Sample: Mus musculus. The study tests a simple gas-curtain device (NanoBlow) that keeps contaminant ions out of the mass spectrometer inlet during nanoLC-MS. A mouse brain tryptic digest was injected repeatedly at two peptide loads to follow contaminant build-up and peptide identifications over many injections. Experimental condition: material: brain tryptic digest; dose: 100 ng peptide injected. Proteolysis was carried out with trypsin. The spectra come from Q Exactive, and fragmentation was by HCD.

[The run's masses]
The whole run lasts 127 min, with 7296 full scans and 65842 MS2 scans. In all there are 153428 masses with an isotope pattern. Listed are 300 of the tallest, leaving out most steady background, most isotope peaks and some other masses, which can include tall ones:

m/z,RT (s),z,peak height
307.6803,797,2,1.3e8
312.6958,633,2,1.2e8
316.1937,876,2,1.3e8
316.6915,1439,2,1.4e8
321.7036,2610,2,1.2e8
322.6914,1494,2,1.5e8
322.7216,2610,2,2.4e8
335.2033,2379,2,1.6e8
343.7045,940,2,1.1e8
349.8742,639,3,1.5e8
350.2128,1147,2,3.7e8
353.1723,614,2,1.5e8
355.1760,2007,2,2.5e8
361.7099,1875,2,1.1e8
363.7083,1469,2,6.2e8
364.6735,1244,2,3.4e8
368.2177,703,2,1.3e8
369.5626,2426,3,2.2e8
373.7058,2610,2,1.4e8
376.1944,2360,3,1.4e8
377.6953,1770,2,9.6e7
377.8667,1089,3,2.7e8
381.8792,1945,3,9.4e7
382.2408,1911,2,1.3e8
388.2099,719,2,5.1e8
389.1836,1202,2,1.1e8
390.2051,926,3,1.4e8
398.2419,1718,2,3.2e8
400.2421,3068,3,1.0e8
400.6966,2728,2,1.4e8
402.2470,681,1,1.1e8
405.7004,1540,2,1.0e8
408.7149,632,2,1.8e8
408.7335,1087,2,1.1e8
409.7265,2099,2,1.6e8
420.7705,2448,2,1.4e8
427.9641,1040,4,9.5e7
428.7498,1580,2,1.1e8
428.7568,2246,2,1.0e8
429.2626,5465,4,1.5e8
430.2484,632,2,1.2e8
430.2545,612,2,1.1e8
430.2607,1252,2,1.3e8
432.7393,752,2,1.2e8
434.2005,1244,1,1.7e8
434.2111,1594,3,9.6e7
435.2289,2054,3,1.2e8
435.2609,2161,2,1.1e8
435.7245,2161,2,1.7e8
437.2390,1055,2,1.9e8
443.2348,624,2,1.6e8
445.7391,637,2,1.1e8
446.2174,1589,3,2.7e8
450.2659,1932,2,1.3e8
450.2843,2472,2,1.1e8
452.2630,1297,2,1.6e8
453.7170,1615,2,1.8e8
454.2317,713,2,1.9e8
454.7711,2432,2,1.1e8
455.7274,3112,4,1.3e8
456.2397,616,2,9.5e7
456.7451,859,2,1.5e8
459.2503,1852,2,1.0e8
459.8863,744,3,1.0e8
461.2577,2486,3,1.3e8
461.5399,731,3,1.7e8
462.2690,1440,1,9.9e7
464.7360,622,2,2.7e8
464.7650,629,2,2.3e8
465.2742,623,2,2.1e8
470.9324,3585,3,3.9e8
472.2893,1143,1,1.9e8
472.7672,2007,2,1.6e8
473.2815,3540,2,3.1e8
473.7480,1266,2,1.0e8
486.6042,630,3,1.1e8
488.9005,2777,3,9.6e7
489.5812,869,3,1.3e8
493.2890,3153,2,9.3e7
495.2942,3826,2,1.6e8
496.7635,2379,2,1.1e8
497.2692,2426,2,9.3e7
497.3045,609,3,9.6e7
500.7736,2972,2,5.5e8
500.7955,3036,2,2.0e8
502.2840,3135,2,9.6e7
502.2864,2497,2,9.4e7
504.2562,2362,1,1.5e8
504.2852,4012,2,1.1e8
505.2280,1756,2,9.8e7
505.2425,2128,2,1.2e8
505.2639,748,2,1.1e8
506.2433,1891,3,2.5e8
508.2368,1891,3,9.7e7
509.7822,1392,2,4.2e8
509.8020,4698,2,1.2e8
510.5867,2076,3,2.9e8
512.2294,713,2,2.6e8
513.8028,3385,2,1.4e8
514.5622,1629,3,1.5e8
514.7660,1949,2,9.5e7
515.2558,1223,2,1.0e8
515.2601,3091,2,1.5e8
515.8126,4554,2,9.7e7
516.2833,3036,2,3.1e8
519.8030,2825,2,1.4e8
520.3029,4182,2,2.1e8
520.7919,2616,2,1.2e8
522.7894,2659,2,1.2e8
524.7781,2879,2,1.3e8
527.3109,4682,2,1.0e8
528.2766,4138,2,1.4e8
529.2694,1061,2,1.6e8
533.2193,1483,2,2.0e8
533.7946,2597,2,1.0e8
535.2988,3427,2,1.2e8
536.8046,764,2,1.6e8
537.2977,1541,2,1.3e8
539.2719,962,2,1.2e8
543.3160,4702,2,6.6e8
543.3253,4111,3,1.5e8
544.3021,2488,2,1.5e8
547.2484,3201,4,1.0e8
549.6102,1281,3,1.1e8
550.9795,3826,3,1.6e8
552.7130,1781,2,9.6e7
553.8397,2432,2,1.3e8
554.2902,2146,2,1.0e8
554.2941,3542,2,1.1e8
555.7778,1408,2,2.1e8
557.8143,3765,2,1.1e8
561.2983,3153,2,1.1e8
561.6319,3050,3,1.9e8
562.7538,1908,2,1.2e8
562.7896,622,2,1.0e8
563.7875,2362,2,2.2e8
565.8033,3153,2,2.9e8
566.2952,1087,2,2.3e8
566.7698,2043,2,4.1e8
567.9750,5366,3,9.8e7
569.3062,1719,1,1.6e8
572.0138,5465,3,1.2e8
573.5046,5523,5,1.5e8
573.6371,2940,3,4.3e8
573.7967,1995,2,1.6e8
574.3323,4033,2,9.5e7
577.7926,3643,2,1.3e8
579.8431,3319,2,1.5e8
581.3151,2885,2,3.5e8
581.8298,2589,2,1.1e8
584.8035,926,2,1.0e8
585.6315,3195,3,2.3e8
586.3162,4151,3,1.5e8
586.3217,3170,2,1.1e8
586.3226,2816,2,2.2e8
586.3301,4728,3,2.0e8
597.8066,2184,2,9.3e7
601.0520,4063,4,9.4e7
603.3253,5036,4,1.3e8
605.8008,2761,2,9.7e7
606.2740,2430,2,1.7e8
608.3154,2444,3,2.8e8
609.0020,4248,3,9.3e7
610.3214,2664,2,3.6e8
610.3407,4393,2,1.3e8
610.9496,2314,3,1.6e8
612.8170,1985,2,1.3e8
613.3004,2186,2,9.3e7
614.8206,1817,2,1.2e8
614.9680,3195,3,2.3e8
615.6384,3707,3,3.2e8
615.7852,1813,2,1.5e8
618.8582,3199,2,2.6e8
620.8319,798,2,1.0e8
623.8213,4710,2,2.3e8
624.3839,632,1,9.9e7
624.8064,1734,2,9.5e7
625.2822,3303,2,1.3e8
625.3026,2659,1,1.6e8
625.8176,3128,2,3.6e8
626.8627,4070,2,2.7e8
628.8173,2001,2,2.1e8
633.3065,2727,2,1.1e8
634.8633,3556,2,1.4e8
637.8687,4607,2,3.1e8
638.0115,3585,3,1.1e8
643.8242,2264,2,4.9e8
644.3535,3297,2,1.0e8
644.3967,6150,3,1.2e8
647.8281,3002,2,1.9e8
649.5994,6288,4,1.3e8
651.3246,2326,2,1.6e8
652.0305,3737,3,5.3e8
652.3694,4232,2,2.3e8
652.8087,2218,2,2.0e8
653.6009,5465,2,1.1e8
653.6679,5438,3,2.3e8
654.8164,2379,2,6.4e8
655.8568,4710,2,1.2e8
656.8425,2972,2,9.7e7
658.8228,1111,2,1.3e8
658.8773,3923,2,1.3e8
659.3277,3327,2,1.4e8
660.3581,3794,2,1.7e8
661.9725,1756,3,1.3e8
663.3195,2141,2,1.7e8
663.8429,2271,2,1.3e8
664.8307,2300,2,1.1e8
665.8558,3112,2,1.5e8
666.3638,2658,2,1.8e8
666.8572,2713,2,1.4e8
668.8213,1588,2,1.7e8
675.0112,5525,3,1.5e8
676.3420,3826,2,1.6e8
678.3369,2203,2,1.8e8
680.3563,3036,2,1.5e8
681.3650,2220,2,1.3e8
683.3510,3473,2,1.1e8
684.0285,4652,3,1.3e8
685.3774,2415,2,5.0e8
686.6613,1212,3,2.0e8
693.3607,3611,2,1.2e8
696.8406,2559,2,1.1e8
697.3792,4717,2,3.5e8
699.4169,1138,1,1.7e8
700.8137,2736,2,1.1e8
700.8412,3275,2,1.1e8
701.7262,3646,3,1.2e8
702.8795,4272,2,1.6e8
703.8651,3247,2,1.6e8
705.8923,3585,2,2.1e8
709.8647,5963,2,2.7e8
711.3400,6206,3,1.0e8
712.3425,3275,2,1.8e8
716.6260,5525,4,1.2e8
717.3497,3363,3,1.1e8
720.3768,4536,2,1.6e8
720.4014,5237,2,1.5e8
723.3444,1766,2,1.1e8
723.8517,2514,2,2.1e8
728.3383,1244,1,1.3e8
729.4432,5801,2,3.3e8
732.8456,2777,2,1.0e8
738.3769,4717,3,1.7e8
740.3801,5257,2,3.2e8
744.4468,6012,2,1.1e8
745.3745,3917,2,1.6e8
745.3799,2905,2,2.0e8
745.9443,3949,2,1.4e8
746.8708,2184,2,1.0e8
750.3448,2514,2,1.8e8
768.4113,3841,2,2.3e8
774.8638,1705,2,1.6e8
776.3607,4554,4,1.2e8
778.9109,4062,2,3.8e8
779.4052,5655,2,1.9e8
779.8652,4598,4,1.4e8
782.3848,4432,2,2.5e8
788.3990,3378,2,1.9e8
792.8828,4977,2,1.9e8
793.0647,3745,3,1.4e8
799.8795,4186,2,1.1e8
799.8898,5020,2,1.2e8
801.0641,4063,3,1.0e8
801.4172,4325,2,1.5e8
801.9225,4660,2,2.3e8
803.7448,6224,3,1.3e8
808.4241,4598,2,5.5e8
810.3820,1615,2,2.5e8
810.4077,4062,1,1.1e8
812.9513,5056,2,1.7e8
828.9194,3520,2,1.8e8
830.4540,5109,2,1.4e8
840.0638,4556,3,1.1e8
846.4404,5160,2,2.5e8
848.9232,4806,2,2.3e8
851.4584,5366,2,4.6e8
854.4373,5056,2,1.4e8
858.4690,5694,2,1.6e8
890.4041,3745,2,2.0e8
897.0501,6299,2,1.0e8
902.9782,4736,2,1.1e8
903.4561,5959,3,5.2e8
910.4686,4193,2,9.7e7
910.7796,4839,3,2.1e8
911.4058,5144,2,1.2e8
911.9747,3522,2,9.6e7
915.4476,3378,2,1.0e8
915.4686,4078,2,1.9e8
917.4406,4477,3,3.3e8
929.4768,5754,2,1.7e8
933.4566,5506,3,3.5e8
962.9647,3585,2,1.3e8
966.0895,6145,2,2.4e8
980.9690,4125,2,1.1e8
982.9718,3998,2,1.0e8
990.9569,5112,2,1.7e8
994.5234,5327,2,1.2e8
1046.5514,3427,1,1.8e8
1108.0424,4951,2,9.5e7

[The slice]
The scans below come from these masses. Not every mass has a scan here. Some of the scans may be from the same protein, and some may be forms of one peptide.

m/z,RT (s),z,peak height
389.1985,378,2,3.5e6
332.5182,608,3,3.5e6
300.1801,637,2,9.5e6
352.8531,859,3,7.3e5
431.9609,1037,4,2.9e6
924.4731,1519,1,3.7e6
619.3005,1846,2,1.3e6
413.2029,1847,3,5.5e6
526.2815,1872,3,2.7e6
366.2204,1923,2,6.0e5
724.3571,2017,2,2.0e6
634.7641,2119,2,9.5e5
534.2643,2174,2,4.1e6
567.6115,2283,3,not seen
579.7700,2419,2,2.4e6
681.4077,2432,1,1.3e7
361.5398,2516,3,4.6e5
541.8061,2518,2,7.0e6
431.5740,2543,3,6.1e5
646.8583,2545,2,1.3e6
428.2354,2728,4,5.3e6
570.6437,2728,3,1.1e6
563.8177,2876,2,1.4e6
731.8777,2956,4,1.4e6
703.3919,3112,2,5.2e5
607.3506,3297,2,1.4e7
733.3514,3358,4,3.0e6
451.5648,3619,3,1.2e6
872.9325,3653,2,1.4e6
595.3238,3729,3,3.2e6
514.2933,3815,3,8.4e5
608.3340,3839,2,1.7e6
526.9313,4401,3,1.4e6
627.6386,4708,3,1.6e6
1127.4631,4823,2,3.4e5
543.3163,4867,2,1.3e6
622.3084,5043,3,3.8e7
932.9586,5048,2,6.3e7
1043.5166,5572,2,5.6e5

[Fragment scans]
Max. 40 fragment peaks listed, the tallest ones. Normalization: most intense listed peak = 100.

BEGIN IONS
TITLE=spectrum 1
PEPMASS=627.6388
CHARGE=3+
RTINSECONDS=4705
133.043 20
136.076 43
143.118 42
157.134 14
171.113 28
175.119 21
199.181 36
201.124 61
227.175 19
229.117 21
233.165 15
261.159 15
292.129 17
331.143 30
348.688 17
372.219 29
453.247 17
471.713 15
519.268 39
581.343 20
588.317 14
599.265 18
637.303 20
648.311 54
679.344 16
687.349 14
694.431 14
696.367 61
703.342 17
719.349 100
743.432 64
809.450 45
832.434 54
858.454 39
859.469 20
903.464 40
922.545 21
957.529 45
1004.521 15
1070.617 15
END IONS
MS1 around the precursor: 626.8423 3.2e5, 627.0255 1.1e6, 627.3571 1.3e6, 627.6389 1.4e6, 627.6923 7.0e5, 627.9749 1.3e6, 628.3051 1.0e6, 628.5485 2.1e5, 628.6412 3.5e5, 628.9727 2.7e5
Likeliest peptide: AVC(+57.02)MLSNTTAIAEAW(+15.99)AR
ID confidence: 70%
Alternative assignments: something else (confidence 30%)
Source protein: Tubulin alpha-1A chain (Tuba1a, P68369) (or a close relative), if the peptide is right
Marked peaks:
133.043  C(cam) immonium
143.118  a2
171.113  b2
175.119  y1
331.143  b3
519.268  y4
648.311  y5
719.349  y6
832.434  y7
903.464  y8
1004.521  y9

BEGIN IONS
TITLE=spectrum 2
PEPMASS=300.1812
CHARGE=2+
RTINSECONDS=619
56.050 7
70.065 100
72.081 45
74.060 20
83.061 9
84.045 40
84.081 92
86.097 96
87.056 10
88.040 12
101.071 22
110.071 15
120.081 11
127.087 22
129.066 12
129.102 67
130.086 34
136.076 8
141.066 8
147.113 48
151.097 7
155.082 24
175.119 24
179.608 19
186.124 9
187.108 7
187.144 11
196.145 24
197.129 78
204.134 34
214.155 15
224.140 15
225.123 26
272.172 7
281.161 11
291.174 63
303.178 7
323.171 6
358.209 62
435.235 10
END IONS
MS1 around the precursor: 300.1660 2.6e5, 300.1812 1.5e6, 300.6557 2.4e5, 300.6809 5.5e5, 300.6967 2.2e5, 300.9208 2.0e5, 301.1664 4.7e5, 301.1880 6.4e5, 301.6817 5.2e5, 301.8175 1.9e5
Likeliest peptide: not identified

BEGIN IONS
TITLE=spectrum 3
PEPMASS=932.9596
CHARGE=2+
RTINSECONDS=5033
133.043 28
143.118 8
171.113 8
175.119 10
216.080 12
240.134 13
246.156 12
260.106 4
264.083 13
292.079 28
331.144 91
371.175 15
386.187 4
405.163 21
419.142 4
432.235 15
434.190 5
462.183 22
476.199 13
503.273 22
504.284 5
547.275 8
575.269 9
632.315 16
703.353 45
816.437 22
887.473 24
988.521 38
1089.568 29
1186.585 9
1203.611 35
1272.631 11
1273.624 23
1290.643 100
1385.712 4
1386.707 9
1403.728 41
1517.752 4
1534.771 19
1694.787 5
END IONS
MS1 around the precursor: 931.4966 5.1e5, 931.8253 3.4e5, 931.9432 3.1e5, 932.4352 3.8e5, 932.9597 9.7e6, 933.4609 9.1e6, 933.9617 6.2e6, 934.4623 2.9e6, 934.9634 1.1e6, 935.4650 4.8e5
Likeliest peptide: AVC(+57.02)MLSNTTAIAEAWAR
ID confidence: 99%
Alternative assignments: n/a
Source protein: Tubulin alpha-1A chain (Tuba1a, P68369) (or a close relative)
Marked peaks:
133.043  C(cam) immonium
143.118  a2
171.113  b2
175.119  y1
246.156  y2
260.106  internal VC(+57.02)
264.083  internal C(+57.02)M-CO
292.079  internal C(+57.02)M
331.144  b3
405.163  internal C(+57.02)ML
432.235  y3
434.190  a4
462.183  b4
503.273  y4
547.275  a5
575.269  b5
632.315  y5
703.353  y6
816.437  y7
887.473  y8
988.521  y9
1089.568  y10
1186.585  y11-NH3
1203.611  y11
1272.631  y12-H2O
1273.624  y12-NH3
1290.643  y12
1385.712  y13-H2O
1386.707  y13-NH3
1403.728  y13
1517.752  y14-NH3
1534.771  y14
1694.787  y15

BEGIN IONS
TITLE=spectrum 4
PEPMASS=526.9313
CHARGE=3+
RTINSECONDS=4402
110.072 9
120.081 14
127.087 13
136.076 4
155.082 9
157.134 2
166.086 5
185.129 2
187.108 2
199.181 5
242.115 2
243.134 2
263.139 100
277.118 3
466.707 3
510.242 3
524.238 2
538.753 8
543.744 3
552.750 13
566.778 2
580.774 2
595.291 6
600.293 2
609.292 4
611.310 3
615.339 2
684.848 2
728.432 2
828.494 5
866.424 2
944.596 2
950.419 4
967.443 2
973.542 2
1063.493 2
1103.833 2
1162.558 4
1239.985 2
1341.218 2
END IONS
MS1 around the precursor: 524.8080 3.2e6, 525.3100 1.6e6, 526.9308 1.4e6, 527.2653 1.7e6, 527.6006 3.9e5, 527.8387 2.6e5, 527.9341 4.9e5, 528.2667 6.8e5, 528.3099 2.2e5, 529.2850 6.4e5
Likeliest peptide: GPSSEAMHLGHLVPF
ID confidence: 99%
Alternative assignments: n/a
Source protein: Tryptophan--tRNA ligase, cytoplasmic (Wars1, P32921)
Marked peaks:
110.072  H immonium
120.081  F immonium
127.087  a2
155.082  b2
166.086  y1
242.115  b3
263.139  y2
543.744  b11-H2O++
552.750  b11++
600.293  b12-H2O++
609.292  b12++
967.443  b10

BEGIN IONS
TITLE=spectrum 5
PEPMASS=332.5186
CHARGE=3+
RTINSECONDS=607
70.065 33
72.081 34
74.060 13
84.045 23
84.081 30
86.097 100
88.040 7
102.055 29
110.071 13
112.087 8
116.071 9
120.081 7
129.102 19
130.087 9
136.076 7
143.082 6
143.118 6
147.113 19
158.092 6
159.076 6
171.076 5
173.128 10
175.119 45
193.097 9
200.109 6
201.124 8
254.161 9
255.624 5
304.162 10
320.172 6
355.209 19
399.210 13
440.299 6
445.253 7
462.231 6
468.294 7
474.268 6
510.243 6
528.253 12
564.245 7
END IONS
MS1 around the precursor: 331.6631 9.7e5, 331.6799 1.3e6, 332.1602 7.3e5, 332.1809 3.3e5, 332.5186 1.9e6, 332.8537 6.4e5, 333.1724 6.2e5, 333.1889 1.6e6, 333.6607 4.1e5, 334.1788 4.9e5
Likeliest peptide: RPTIESHR
ID confidence: 99%
Alternative assignments: n/a
Source protein: Calcium/calmodulin-dependent protein kinase kinase 1 (Camkk1, Q8VBY2)
Marked peaks:
70.065  P immonium
74.060  T immonium
84.045  E-H2O immonium
86.097  L/I immonium
102.055  E immonium
110.071  H immonium
112.087  R-NH3 immonium
158.092  y1-NH3
175.119  y1
200.109  y3++
254.161  b2
255.624  y4-H2O++
355.209  b3
399.210  y3
440.299  a4
468.294  b4
510.243  y4-H2O
528.253  y4

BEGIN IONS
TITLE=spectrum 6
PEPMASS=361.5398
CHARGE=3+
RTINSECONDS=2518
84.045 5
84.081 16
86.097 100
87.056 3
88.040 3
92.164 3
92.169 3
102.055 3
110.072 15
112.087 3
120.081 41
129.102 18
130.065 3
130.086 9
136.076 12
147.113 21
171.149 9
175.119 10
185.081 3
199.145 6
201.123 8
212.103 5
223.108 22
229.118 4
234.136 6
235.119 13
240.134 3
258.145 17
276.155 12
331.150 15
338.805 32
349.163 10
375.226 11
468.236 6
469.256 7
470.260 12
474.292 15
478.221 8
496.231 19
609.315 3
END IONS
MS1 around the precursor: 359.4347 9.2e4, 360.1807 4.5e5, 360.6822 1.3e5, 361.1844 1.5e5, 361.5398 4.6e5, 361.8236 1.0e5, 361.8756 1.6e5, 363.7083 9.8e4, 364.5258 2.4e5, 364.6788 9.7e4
Likeliest peptide: HPNFLVVEK
ID confidence: 99%
Alternative assignments: n/a
Source protein: V-type proton ATPase subunit F (Atp6v1f, Q9D1K2)
Marked peaks:
84.045  E-H2O immonium
84.081  K-NH3 immonium
86.097  L/I immonium
87.056  N immonium
102.055  E immonium
110.072  H immonium
120.081  F immonium
129.102  y1-H2O
130.086  y1-NH3
147.113  y1
171.149  internal VV-CO
199.145  internal VV
201.123  internal VE-CO
212.103  internal PN
229.118  internal VE
235.119  b2
258.145  y2-H2O
276.155  y2
331.150  b3-H2O
349.163  b3
375.226  y3
468.236  a4
474.292  y4
478.221  b4-H2O
496.231  b4
609.315  b5

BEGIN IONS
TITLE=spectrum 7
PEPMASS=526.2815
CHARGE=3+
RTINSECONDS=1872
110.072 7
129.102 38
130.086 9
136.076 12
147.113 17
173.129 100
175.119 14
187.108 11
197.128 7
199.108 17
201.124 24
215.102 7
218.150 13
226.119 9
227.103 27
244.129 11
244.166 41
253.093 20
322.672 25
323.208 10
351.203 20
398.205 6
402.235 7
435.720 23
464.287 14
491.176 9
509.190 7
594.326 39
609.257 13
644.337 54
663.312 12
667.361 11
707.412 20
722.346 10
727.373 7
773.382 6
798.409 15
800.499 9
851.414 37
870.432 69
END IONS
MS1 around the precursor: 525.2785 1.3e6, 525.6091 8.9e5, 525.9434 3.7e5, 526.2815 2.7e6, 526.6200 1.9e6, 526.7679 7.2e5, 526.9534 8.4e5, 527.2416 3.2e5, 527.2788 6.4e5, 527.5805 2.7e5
Likeliest peptide: KDPGPVIPEPEKDR
ID confidence: 99%
Alternative assignments: n/a
Source protein: Microtubule-associated protein 6 (Map6, Q7TSJ2)
Marked peaks:
175.119  y1
226.119  b2-H2O
227.103  b2-NH3
244.129  b2
322.672  y5++
351.203  internal PGPV
398.205  b4
435.720  y7++
464.287  internal PGPVI
594.326  b6
644.337  y5
667.361  y12++
707.412  b7
773.382  y6
870.432  y7

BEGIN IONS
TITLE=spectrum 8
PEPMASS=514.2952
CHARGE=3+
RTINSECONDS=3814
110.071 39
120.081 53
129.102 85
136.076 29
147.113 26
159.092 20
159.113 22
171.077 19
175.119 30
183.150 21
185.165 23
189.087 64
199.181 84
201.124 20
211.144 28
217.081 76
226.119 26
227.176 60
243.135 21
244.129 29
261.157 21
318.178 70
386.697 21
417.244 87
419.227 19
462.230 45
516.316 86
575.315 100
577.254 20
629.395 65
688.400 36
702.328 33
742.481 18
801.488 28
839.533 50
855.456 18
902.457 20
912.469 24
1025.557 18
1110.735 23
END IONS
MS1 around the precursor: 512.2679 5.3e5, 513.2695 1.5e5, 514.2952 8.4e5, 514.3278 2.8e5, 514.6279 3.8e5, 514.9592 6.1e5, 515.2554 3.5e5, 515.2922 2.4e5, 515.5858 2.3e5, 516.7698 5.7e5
Likeliest peptide: SEEDKIPLLVVGNK
ID confidence: 99%
Alternative assignments: n/a
Source protein: Ras-related protein Ral-B (Ralb, Q9JIW9)
Marked peaks:
129.102  y1-H2O
147.113  y1
183.150  internal IP-CO
189.087  a2
199.181  internal LL-CO
211.144  internal IP
217.081  b2
227.176  internal LL
244.129  y2-NH3
261.157  y2
318.178  y3
417.244  y4
516.316  y5
629.395  y6
702.328  b6
742.481  y7
839.533  y8
912.469  b8
1025.557  b9

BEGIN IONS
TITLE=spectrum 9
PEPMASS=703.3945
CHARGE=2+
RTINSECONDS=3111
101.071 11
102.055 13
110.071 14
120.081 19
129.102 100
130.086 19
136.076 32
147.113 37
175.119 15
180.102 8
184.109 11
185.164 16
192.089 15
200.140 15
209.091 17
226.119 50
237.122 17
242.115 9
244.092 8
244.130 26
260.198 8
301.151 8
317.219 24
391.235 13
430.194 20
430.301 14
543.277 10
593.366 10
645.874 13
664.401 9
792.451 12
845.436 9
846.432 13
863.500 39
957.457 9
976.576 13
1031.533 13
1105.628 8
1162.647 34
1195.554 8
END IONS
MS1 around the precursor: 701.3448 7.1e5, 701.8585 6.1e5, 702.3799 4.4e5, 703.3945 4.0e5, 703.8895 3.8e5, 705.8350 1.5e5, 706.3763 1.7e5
Likeliest peptide: DKGEIAQAYIGLK
ID confidence: 99%
Alternative assignments: n/a
Source protein: Unconventional myosin-Va (Myo5a, Q99104)
Marked peaks:
101.071  Q immonium
102.055  E immonium
129.102  y1-H2O
130.086  y1-NH3
136.076  Y immonium
147.113  y1
226.119  b2-H2O
244.130  b2
260.198  y2
301.151  b3
317.219  y3
430.194  b4
430.301  y4
543.277  b5
593.366  y5
645.874  y12++
664.401  y6
863.500  y8
976.576  y9
1105.628  y10
1162.647  y11

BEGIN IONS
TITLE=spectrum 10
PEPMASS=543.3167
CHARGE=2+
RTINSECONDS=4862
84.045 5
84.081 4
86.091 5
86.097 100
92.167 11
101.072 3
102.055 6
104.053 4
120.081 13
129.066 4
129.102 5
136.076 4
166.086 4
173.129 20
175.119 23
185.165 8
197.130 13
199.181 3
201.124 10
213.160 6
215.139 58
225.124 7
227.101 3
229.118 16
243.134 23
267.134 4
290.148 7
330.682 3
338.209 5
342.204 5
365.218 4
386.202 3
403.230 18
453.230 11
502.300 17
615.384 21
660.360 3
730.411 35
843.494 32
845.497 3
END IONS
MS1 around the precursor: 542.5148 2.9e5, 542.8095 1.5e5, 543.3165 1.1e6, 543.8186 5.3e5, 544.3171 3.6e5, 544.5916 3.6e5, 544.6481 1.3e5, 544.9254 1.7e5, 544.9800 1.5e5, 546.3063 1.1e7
Likeliest peptide: EIIDLVLDR
ID confidence: 99%
Alternative assignments: n/a
Source protein: Tubulin alpha-1A chain (Tuba1a, P68369) (or a close relative)
Marked peaks:
84.045  E-H2O immonium
86.097  L/I immonium
102.055  a1
175.119  y1
185.165  internal LV-CO
201.124  internal ID-CO
213.160  internal LV
215.139  a2
225.124  b2-H2O
229.118  internal ID
243.134  b2
290.148  y2
338.209  b3-H2O
342.204  internal IID
386.202  y3-NH3
403.230  y3
453.230  b4-H2O
502.300  y4
615.384  y5
730.411  y6
843.494  y7

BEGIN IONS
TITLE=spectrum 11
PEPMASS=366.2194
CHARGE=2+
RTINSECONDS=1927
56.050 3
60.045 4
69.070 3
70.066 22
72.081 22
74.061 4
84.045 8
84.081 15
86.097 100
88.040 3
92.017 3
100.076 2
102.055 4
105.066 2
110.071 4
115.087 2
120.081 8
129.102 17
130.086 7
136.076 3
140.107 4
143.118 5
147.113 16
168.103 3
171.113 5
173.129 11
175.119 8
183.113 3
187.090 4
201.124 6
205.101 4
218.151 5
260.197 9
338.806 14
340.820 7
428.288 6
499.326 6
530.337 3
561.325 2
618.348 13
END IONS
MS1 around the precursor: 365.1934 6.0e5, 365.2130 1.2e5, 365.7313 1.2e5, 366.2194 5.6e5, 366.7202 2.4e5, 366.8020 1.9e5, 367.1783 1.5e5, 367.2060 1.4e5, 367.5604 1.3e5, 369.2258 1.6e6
Likeliest peptide: IGVSDIK
ID confidence: 95%
Alternative assignments: n/a
Source protein: Calcium/calmodulin-dependent protein kinase kinase 1 (Camkk1, Q8VBY2)
Marked peaks:
60.045  S immonium
72.081  V immonium
84.081  K-NH3 immonium
86.097  L/I immonium
88.040  D immonium
129.102  y1-H2O
130.086  y1-NH3
143.118  a2
147.113  y1
171.113  b2
260.197  y2
561.325  y5
618.348  y6

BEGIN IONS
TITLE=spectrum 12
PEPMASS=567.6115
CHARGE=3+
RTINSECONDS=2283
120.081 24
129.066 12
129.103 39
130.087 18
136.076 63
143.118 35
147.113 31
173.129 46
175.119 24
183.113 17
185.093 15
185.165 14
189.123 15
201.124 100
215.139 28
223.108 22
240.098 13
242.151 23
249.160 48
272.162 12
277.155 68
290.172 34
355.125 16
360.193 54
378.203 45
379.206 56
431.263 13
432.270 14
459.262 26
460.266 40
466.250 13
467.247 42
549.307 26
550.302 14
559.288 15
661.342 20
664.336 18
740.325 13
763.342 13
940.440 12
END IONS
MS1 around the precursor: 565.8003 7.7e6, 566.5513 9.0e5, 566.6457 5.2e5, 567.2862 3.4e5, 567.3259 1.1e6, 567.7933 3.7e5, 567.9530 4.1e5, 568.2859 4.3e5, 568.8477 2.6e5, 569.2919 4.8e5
Likeliest peptide: HRPAMAPSIDEYTGR
ID confidence: 90%
Alternative assignments: n/a
Source protein: RIMS-binding protein 2 (Rimbp2, Q80U40)
Marked peaks:
136.076  Y immonium
175.119  y1
664.336  b6
740.325  y6
940.440  y8

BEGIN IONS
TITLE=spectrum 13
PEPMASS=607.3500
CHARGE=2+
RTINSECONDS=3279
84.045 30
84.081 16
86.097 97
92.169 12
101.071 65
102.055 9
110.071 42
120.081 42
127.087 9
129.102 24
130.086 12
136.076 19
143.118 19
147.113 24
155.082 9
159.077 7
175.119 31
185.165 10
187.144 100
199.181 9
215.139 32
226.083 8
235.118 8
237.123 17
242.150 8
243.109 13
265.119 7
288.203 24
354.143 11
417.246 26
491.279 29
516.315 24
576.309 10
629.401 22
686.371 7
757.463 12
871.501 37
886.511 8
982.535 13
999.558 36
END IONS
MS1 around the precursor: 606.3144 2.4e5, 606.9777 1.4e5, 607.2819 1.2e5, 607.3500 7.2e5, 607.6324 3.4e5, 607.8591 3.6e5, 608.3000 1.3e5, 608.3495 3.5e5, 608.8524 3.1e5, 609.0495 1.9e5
Likeliest peptide: TLQNQLVELR
ID confidence: 99%
Alternative assignments: n/a
Source protein: Microtubule-actin cross-linking factor 1, isoforms 1/2/3/4 (Macf1, Q9QXZ0)
Marked peaks:
84.045  E-H2O immonium
86.097  L/I immonium
101.071  Q immonium
102.055  E immonium
175.119  y1
187.144  a2
215.139  b2
242.150  internal LQ
243.109  internal QN
288.203  y2
417.246  y3
491.279  y8-H2O++
516.315  y4
629.401  y5
757.463  y6
871.501  y7
982.535  y8-NH3
999.558  y8

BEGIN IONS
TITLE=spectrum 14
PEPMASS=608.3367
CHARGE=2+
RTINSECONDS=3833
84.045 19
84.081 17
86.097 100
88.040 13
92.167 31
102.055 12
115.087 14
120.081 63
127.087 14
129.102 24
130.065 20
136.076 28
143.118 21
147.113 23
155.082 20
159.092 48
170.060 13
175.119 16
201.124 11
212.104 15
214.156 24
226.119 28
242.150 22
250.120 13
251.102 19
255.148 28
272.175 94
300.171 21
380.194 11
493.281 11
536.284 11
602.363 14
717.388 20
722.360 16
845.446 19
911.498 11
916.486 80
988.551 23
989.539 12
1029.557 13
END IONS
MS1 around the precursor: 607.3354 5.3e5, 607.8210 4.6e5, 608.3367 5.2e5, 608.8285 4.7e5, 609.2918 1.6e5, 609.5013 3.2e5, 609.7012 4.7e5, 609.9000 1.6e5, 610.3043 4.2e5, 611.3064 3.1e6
Likeliest peptide: WIAQDLSNLR
ID confidence: 90%
Alternative assignments: n/a
Source protein: Prostamide/prostaglandin F synthase (Prxl2b, Q9DB60)
Marked peaks:
84.045  Q-NH3 immonium
86.097  L/I immonium
88.040  D immonium
159.092  W immonium
175.119  y1
201.124  internal LS
272.175  a2
300.171  b2
602.363  y5
717.388  y6
845.446  y7
916.486  y8

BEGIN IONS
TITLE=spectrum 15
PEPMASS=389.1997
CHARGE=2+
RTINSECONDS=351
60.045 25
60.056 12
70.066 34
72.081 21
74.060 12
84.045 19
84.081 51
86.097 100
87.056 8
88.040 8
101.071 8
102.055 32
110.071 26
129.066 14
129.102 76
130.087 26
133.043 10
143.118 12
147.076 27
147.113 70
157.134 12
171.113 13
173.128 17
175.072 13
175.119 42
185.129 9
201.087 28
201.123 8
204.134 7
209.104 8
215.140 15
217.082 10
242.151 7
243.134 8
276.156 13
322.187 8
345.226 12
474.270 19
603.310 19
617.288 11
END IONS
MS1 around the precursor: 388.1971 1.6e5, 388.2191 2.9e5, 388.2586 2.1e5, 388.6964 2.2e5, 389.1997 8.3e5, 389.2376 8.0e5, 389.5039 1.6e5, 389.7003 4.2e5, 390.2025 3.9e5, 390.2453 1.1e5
Likeliest peptide: SSENRGK
ID confidence: 95%
Alternative assignments: n/a
Source protein: Uncharacterized protein (Il6ra, V9H161)
Marked peaks:
60.045  a1
84.045  E-H2O immonium
84.081  K-NH3 immonium
87.056  N immonium
102.055  E immonium
129.102  y1-H2O
130.087  y1-NH3
147.076  a2
147.113  y1
175.072  b2
204.134  y2
474.270  y4
603.310  y5

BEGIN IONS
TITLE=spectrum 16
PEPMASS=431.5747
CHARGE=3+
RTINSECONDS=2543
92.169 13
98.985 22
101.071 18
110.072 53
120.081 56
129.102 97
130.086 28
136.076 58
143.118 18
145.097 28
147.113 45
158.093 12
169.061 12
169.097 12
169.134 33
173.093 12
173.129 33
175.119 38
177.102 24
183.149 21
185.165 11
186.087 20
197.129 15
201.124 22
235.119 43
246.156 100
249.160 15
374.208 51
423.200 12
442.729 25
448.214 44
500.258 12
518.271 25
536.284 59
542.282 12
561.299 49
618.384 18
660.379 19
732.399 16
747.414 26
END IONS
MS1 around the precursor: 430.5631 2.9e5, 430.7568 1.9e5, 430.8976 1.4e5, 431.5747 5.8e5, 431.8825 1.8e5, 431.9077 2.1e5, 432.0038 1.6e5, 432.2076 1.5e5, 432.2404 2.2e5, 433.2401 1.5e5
Likeliest peptide: HPSTLPVISDAR
ID confidence: 99%
Alternative assignments: n/a
Source protein: Actin-binding protein WASF1 (Wasf1, Q8R5H6)
Marked peaks:
110.072  H immonium
158.093  y1-NH3
175.119  y1
235.119  b2
246.156  y2
423.200  b4
448.214  y4
518.271  b5-H2O
536.284  b5
561.299  y5
732.399  b7

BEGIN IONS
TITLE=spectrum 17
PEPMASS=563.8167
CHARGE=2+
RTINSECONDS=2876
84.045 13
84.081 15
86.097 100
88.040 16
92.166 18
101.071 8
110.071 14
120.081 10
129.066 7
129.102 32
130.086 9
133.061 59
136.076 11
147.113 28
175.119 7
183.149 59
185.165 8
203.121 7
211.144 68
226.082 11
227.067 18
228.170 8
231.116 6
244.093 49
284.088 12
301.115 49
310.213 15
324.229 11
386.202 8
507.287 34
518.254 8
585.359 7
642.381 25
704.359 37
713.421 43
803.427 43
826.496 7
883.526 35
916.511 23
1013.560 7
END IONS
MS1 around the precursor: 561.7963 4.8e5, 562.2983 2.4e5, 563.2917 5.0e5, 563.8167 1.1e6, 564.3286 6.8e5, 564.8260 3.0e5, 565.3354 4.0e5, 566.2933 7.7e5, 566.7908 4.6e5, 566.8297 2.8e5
Likeliest peptide: N(+0.98)QGLAGPELVK
ID confidence: 70%
Alternative assignments: NQ(+0.98)GLAGPELVK (confidence 25%)
Positional isomers that this scan does not fully resolve.
Source protein: Microtubule-associated protein 6 (Map6, Q7TSJ2)
Marked peaks under the best match:
84.045  E-H2O immonium
84.081  K-NH3 immonium
86.097  L/I immonium
88.040  a1
101.071  Q immonium
129.066  internal AG
129.102  y1-H2O
130.086  y1-NH3
147.113  y1
226.082  b2-H2O
227.067  b2-NH3
228.170  y2-H2O
244.093  b2
284.088  b3-NH3
301.115  b3
585.359  y5
642.381  y6
713.421  y7
883.526  y9

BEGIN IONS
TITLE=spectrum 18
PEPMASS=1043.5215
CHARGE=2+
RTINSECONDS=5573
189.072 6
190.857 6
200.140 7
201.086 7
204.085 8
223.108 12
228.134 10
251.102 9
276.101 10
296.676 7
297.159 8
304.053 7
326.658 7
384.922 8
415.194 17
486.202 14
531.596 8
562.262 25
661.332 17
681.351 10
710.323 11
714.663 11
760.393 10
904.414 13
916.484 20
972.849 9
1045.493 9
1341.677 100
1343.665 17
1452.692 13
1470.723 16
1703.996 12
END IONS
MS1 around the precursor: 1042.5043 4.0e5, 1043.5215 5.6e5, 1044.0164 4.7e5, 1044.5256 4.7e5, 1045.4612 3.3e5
Likeliest peptide: GMSLNLEPDNVGVVVFGND(-18.01)K
ID confidence: 40%
Alternative assignments: something else (confidence 60%)
Source protein: ATP synthase F(1) complex subunit alpha, mitochondrial (Atp5f1a, Q03265), if the peptide is right
Marked peaks:
189.072  b2
200.140  internal LN-CO
228.134  internal LN
276.101  b3
415.194  y4
486.202  b5-NH3
562.262  y5
661.332  y6
760.393  y7
916.484  y9
1341.677  y13
1452.692  y14-H2O
1470.723  y14

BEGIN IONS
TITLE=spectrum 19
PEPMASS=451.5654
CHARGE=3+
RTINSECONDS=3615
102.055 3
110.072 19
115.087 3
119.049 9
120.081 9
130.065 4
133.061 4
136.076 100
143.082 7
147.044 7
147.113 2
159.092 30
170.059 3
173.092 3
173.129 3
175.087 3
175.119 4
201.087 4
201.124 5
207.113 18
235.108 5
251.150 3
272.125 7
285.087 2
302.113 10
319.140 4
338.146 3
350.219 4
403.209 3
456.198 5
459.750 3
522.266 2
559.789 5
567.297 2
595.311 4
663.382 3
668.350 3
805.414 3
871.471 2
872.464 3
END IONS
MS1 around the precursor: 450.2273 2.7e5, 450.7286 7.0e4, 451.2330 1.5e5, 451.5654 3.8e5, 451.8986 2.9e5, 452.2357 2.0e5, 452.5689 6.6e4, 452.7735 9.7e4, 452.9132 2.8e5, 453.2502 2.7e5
Likeliest peptide: YAAELHLVHWN
ID confidence: 99%
Alternative assignments: n/a
Source protein: Carbonic anhydrase 2 (Ca2, P00920) (or a close relative)
Marked peaks:
102.055  E immonium
110.072  H immonium
115.087  internal AA-CO
133.061  y1
136.076  Y immonium
143.082  internal AA
159.092  W immonium
173.092  internal AE-CO
201.087  internal AE
207.113  a2
235.108  b2
251.150  internal LH
272.125  internal AAE
302.113  y2-NH3
319.140  y2
350.219  internal HLV
403.209  y6++
456.198  y3
459.750  y7++
559.789  y9++
595.311  y10++
668.350  y5
805.414  y6

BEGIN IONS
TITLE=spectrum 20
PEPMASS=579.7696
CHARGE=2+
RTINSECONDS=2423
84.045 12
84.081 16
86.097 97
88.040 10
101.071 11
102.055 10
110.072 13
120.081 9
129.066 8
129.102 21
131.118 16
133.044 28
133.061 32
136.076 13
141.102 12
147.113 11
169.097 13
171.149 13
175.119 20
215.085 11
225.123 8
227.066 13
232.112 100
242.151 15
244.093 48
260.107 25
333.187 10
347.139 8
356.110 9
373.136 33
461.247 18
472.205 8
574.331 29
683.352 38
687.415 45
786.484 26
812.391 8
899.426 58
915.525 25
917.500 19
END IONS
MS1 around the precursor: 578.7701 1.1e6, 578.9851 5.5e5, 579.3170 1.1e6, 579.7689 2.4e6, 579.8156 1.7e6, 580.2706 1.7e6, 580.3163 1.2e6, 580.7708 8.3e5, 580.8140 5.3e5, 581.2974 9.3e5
Likeliest peptide: C(+57.02)VSEPTFYR
ID confidence: 99%
Alternative assignments: n/a
Source protein: Uncharacterized protein KIAA0513 (Kiaa0513, Q8R0A7)
Marked peaks:
84.045  E-H2O immonium
102.055  E immonium
120.081  F immonium
133.044  a1
136.076  Y immonium
175.119  y1
232.112  a2
260.107  b2
347.139  b3
683.352  y5
812.391  y6
899.426  y7
Apparently also in the isolation window: DQEVLLQTGR, charge 2, m/z 579.81; its peaks: b2 244.093, y3 333.187, b3 373.136, y4 461.247, b4 472.205, y5 574.331, y6 687.415, y7 786.484, y8 915.525

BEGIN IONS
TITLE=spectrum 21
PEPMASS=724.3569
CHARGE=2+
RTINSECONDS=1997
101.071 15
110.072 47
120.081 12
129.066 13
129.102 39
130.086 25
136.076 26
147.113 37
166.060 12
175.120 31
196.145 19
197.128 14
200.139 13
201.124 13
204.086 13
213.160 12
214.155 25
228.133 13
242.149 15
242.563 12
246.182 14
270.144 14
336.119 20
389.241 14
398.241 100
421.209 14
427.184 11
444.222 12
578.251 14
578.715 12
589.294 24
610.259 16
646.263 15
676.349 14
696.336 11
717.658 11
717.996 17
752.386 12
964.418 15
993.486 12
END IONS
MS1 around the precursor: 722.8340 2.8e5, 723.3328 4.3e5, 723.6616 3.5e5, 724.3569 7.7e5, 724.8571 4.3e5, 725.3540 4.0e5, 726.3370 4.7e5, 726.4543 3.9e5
Likeliest peptide: no peptide assigned

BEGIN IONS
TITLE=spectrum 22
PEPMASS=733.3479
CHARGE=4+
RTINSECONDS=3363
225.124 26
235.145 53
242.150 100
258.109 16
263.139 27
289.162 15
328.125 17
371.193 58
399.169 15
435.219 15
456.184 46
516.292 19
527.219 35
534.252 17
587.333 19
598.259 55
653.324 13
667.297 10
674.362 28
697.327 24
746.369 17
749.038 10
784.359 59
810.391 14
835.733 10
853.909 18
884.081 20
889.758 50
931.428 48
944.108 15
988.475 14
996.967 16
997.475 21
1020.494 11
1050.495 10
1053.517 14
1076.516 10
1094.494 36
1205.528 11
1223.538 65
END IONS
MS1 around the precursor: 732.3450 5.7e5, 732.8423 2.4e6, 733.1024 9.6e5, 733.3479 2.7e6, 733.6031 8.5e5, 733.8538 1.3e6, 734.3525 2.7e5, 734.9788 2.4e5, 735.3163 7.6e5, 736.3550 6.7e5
Likeliest peptide: VYYFN(+0.98)HITNASQWERPSGGSTVGGSSK
ID confidence: 60%
Alternative assignments: VYYFNHITNASQWERPSGGSTVGGSSK picked at isotope +1 (confidence 15%); VYYFNHITN(+0.98)ASQWERPSGGSTVGGSSK (confidence 10%); something else (confidence 15%)
Source protein: Peptidyl-prolyl cis-trans isomerase NIMA-interacting 1 (Pin1, Q9QUR7)
Marked peaks under the best match:
235.145  a2
263.139  b2
435.219  y5
653.324  y14++
746.369  y15++
810.391  y16++
835.733  y24+++
853.909  y17++
988.475  y20-NH3++
996.967  y20++
997.475  y20++ iso1
1020.494  y12
1053.517  y21++
1076.516  b18++

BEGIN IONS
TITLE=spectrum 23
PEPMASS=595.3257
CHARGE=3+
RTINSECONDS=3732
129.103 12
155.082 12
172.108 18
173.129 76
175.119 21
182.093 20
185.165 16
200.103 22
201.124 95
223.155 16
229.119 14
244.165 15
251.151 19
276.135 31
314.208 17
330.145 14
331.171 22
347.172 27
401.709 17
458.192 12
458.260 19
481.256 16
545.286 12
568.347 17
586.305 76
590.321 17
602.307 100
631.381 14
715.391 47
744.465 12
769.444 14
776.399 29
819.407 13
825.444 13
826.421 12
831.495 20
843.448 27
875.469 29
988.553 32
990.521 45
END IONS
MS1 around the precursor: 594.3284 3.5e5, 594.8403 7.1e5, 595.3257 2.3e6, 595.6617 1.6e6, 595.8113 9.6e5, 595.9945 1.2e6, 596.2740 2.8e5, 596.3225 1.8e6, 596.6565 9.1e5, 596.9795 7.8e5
Likeliest peptide: no reliable match

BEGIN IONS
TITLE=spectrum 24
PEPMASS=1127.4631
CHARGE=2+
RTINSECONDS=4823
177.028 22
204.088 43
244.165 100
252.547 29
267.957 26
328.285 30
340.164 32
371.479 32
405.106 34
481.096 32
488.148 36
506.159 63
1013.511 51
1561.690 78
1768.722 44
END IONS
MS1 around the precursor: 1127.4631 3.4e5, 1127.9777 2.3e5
Likeliest peptide: C(+57.02)EDTWSGC(+57.02)IMGDTGYYLPK picked at isotope +1
ID confidence: 90%
Alternative assignments: n/a
Source protein: Disintegrin and metalloproteinase domain-containing protein 22 (Adam22, Q9R1V6)
Marked peaks:
244.165  y2
405.106  b3
488.148  b4-H2O
506.159  b4
1013.511  y9
1561.690  y14

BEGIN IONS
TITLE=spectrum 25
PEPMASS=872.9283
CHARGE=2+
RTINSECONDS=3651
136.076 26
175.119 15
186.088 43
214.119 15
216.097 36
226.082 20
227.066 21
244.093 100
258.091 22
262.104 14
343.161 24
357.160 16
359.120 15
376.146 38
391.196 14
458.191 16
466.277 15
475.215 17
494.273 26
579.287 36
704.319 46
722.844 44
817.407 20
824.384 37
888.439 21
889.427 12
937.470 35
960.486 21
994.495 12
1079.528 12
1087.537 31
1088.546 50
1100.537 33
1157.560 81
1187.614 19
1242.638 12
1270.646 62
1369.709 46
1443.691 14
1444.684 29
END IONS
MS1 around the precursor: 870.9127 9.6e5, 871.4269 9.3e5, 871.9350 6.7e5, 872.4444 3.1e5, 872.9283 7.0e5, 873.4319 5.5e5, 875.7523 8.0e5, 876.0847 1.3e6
Likeliest peptide: VGSHITGGDIYGIVNEN
ID confidence: 99%
Alternative assignments: n/a
Source protein: V-type proton ATPase catalytic subunit A (Atp6v1a, P50516)
Marked peaks:
136.076  Y immonium
214.119  internal VN
216.097  internal TGG
244.093  y2-H2O
262.104  y2
343.161  internal VNE
359.120  y3-NH3
376.146  y3
458.191  y4-NH3
466.277  a5
475.215  y4
494.273  b5
579.287  b12++
824.384  b9
937.470  b10
1100.537  b11
1157.560  b12
1270.646  b13
1369.709  b14

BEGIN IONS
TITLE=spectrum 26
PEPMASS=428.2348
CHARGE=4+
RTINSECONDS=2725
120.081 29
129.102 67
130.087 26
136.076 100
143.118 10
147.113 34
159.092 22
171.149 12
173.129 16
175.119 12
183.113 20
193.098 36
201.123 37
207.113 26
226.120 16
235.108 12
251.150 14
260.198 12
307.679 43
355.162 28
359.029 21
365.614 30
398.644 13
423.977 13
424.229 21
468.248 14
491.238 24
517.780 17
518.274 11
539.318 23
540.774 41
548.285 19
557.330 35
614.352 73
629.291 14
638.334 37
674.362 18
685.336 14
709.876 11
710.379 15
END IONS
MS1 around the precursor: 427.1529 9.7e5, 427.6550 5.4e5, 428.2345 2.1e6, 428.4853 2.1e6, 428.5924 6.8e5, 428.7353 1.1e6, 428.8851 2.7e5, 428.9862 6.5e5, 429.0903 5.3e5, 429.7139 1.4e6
Likeliest peptide: KYAAELHLVHWNTK
ID confidence: 90%
Alternative assignments: n/a
Source protein: Carbonic anhydrase 2 (Ca2, P00920)
Marked peaks:
129.102  y1-H2O
130.087  y1-NH3
136.076  Y immonium
147.113  y1
159.092  W immonium
423.977  parent-NH3++++
424.229  parent-NH3++++ iso1
517.780  y8++
548.285  y4
674.362  y11++
685.336  y5
709.876  y12++
710.379  y12++ iso1

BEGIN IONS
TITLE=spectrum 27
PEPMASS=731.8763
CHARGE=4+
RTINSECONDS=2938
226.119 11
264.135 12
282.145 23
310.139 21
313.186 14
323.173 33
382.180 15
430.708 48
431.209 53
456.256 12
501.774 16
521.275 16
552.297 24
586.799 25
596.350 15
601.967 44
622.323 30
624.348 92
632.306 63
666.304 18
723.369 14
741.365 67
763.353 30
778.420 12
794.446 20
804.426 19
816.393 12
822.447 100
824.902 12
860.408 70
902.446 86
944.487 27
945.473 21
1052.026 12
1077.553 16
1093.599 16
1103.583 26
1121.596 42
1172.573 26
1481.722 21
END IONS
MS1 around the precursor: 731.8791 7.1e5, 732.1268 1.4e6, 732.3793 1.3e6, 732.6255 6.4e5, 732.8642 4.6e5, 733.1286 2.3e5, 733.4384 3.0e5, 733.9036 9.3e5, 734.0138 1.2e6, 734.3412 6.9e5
Likeliest peptide: RPTTPAPTPTTPPQPPDPSKPPPGPMQH
ID confidence: 90%
Alternative assignments: n/a
Source protein: E3 ubiquitin-protein ligase PPP1R11 (Ppp1r11, A5A4Y9)
Marked peaks:
226.119  internal PQ
310.139  internal PPD
313.186  internal PSK
323.173  internal PPQ
382.180  y7++
430.708  y8++
431.209  y8++ iso1
456.256  b4
501.774  b10-H2O++
552.297  b11-H2O++
586.799  y11++
596.350  a6
601.967  y17+++
622.323  internal PTTPPQ
624.348  b6
632.306  internal PPQPPD
666.304  y6
741.365  y14++
763.353  y7
822.447  b8
860.408  y8
902.446  y17++
1052.026  y20++
1093.599  a11
1103.583  b11-H2O
1121.596  b11
1481.722  y14

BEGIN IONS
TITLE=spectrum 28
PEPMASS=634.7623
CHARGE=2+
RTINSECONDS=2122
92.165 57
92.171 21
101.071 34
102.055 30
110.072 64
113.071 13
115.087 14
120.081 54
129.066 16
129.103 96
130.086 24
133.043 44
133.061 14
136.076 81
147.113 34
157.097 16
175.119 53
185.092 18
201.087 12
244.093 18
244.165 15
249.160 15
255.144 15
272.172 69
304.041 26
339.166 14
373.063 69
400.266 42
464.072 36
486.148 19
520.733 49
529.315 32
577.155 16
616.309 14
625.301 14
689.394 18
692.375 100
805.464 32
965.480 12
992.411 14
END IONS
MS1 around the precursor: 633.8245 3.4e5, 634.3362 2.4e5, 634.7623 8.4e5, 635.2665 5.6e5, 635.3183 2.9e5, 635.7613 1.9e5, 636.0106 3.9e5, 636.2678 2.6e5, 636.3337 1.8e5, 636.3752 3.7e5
Likeliest peptide: C(+39.99)C(+57.02)C(+57.02)IYEKPR
ID confidence: 90%
Alternative assignments: n/a
Source protein: E3 ubiquitin-protein ligase PPP1R11 (Ppp1r11, A5A4Y9)
Marked peaks:
102.055  E immonium
133.043  C(cam) immonium
136.076  Y immonium
175.119  y1
255.144  y2-NH3
272.172  y2
304.041  b2
400.266  y3
464.072  b3
529.315  y4
577.155  b4
692.375  y5
805.464  y6
965.480  y7

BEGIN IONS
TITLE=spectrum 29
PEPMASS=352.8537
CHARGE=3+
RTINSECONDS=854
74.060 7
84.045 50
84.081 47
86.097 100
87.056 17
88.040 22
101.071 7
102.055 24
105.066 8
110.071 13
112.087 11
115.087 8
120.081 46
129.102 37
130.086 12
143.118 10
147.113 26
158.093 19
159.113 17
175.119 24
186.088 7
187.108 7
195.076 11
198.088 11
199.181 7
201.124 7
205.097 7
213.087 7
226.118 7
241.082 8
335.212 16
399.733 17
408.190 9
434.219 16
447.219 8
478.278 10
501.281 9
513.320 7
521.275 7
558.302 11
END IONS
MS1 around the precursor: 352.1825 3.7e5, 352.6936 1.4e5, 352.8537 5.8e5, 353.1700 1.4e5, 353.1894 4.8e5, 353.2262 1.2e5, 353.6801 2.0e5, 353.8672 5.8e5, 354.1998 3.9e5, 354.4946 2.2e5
Likeliest peptide: EEERPQIR
ID confidence: 99%
Alternative assignments: n/a
Source protein: Unconventional myosin-Va (Myo5a, Q99104)
Marked peaks:
84.045  E-H2O immonium
86.097  L/I immonium
101.071  Q immonium
102.055  a1
112.087  R-NH3 immonium
158.093  y1-NH3
175.119  y1
241.082  b2-H2O
335.212  y5++
399.733  y6++
513.320  y4

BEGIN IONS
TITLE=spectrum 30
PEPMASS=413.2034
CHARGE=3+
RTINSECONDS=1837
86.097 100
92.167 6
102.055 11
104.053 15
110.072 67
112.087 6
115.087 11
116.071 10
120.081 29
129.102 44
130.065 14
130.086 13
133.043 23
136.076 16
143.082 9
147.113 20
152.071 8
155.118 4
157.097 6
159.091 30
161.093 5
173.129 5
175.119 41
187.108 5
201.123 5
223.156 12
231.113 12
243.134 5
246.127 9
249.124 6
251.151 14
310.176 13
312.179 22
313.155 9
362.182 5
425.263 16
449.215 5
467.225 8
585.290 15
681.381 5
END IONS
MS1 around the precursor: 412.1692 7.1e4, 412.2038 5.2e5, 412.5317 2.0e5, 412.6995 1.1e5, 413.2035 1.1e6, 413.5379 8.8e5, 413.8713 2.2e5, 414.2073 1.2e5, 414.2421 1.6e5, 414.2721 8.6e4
Likeliest peptide: HLESWC(+57.02)IHR
ID confidence: 99%
Alternative assignments: n/a
Source protein: NADH dehydrogenase [ubiquinone] 1 beta subcomplex subunit 9 (Ndufb9, Q9CQJ8)
Marked peaks:
86.097  L/I immonium
102.055  E immonium
110.072  H immonium
112.087  R-NH3 immonium
133.043  C(cam) immonium
159.091  W immonium
175.119  y1
223.156  a2
243.134  internal LE
251.151  b2
312.179  y2
362.182  b3-H2O
425.263  y3
449.215  b4-H2O
467.225  b4
585.290  y4

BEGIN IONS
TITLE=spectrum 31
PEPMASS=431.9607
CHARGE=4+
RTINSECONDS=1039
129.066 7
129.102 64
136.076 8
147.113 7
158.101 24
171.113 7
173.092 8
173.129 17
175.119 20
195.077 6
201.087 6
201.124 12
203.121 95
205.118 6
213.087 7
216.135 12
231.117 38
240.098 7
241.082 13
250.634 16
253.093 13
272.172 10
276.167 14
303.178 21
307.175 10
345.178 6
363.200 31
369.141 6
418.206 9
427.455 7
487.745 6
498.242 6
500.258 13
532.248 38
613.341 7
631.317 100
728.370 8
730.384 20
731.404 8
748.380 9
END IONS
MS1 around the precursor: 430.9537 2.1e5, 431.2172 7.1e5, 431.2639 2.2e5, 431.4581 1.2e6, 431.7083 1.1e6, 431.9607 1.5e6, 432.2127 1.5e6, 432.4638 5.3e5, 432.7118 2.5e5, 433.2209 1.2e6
Likeliest peptide: SKEEQELH(+15.99)DIHSTR
ID confidence: 70%
Alternative assignments: something else (confidence 30%)
Source protein: Neuronal membrane glycoprotein M6-a (Gpm6a, P35802), if the peptide is right
Marked peaks:
173.092  b3++
175.119  y1
205.118  y5+++
216.135  b2
250.634  y4++
276.167  y2
307.175  y5++
345.178  b3
363.200  y3
427.455  parent-H2O++++
500.258  y4
613.341  y5
728.370  y6

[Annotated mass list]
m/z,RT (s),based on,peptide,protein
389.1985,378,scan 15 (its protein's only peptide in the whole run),SSENRGK,Il6ra (rests on one peptide)
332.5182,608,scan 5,RPTIESHR,Camkk1
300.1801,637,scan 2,unassigned,-
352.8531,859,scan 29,EEERPQIR,Myo5a
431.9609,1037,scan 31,SKEEQELH(+15.99)DIHSTR (uncertain),"Gpm6a, if the peptide is right"
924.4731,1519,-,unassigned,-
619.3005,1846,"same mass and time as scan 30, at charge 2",HLESWC(+57.02)IHR,Ndufb9
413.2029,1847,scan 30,HLESWC(+57.02)IHR,Ndufb9
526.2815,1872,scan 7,KDPGPVIPEPEKDR,Map6
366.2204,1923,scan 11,IGVSDIK,Camkk1
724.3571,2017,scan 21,unassigned,-
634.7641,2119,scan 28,C(+39.99)C(+57.02)C(+57.02)IYEKPR,Ppp1r11
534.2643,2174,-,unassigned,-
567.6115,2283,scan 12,HRPAMAPSIDEYTGR,Rimbp2
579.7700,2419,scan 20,C(+57.02)VSEPTFYR,Kiaa0513
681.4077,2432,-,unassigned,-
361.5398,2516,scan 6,HPNFLVVEK,Atp6v1f
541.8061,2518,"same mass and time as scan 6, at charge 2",HPNFLVVEK,Atp6v1f
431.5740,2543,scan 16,HPSTLPVISDAR,Wasf1
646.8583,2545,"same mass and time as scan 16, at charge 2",HPSTLPVISDAR,Wasf1
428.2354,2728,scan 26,KYAAELHLVHWNTK,Ca2
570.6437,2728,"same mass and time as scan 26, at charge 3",KYAAELHLVHWNTK,Ca2
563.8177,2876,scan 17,N(+0.98)QGLAGPELVK (site uncertain),Map6
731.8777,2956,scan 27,RPTTPAPTPTTPPQPPDPSKPPPGPMQH,Ppp1r11
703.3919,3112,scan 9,DKGEIAQAYIGLK,Myo5a
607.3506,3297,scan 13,TLQNQLVELR,Macf1
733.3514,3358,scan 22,VYYFN(+0.98)HITNASQWERPSGGSTVGGSSK (modification uncertain),Pin1
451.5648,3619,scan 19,YAAELHLVHWN,Ca2 (or a close relative)
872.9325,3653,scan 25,VGSHITGGDIYGIVNEN,Atp6v1a
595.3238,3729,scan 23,unassigned,-
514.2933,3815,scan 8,SEEDKIPLLVVGNK,Ralb
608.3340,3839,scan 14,WIAQDLSNLR,Prxl2b
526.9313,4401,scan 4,GPSSEAMHLGHLVPF,Wars1
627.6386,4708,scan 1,AVC(+57.02)MLSNTTAIAEAW(+15.99)AR (uncertain),"Tuba1a (or a close relative), if the peptide is right"
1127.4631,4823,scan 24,C(+57.02)EDTWSGC(+57.02)IMGDTGYYLPK picked at isotope +1,Adam22
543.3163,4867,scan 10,EIIDLVLDR,Tuba1a (or a close relative)
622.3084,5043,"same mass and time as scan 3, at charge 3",AVC(+57.02)MLSNTTAIAEAWAR,Tuba1a (or a close relative)
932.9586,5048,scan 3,AVC(+57.02)MLSNTTAIAEAWAR,Tuba1a (or a close relative)
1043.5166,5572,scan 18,GMSLNLEPDNVGVVVFGND(-18.01)K (only a guess),"Atp5f1a, if the peptide is right"

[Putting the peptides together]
- Scans 3 and 10: 2 peptides of Tubulin alpha-1A chain (Tuba1a, P68369). These scans cover residues 113-121 and 374-390 of its 451 residues. Each could also come from a close relative. Scan 1 may belong here too.
- Scans 5 and 11: 2 peptides of Calcium/calmodulin-dependent protein kinase kinase 1 (Camkk1, Q8VBY2). These scans cover residues 106-113 and 398-404 of its 505 residues.
- Scans 7 and 17: 2 peptides of Microtubule-associated protein 6 (Map6, Q7TSJ2). These scans cover residues 717-730 and 762-772 of its 906 residues.
- Scans 9 and 29: 2 peptides of Unconventional myosin-Va (Myo5a, Q99104). These scans cover residues 1190-1197 and 1304-1316 of its 1853 residues.
- Scans 19 and 26: 2 peptides of Carbonic anhydrase 2 (Ca2, P00920). These scans cover residues 113-126 of its 260 residues. 1 of the peptides could also come from a close relative.
- Scans 27 and 28: 2 peptides of E3 ubiquitin-protein ligase PPP1R11 (Ppp1r11, A5A4Y9). These scans cover residues 65-73 and 104-131 of its 131 residues.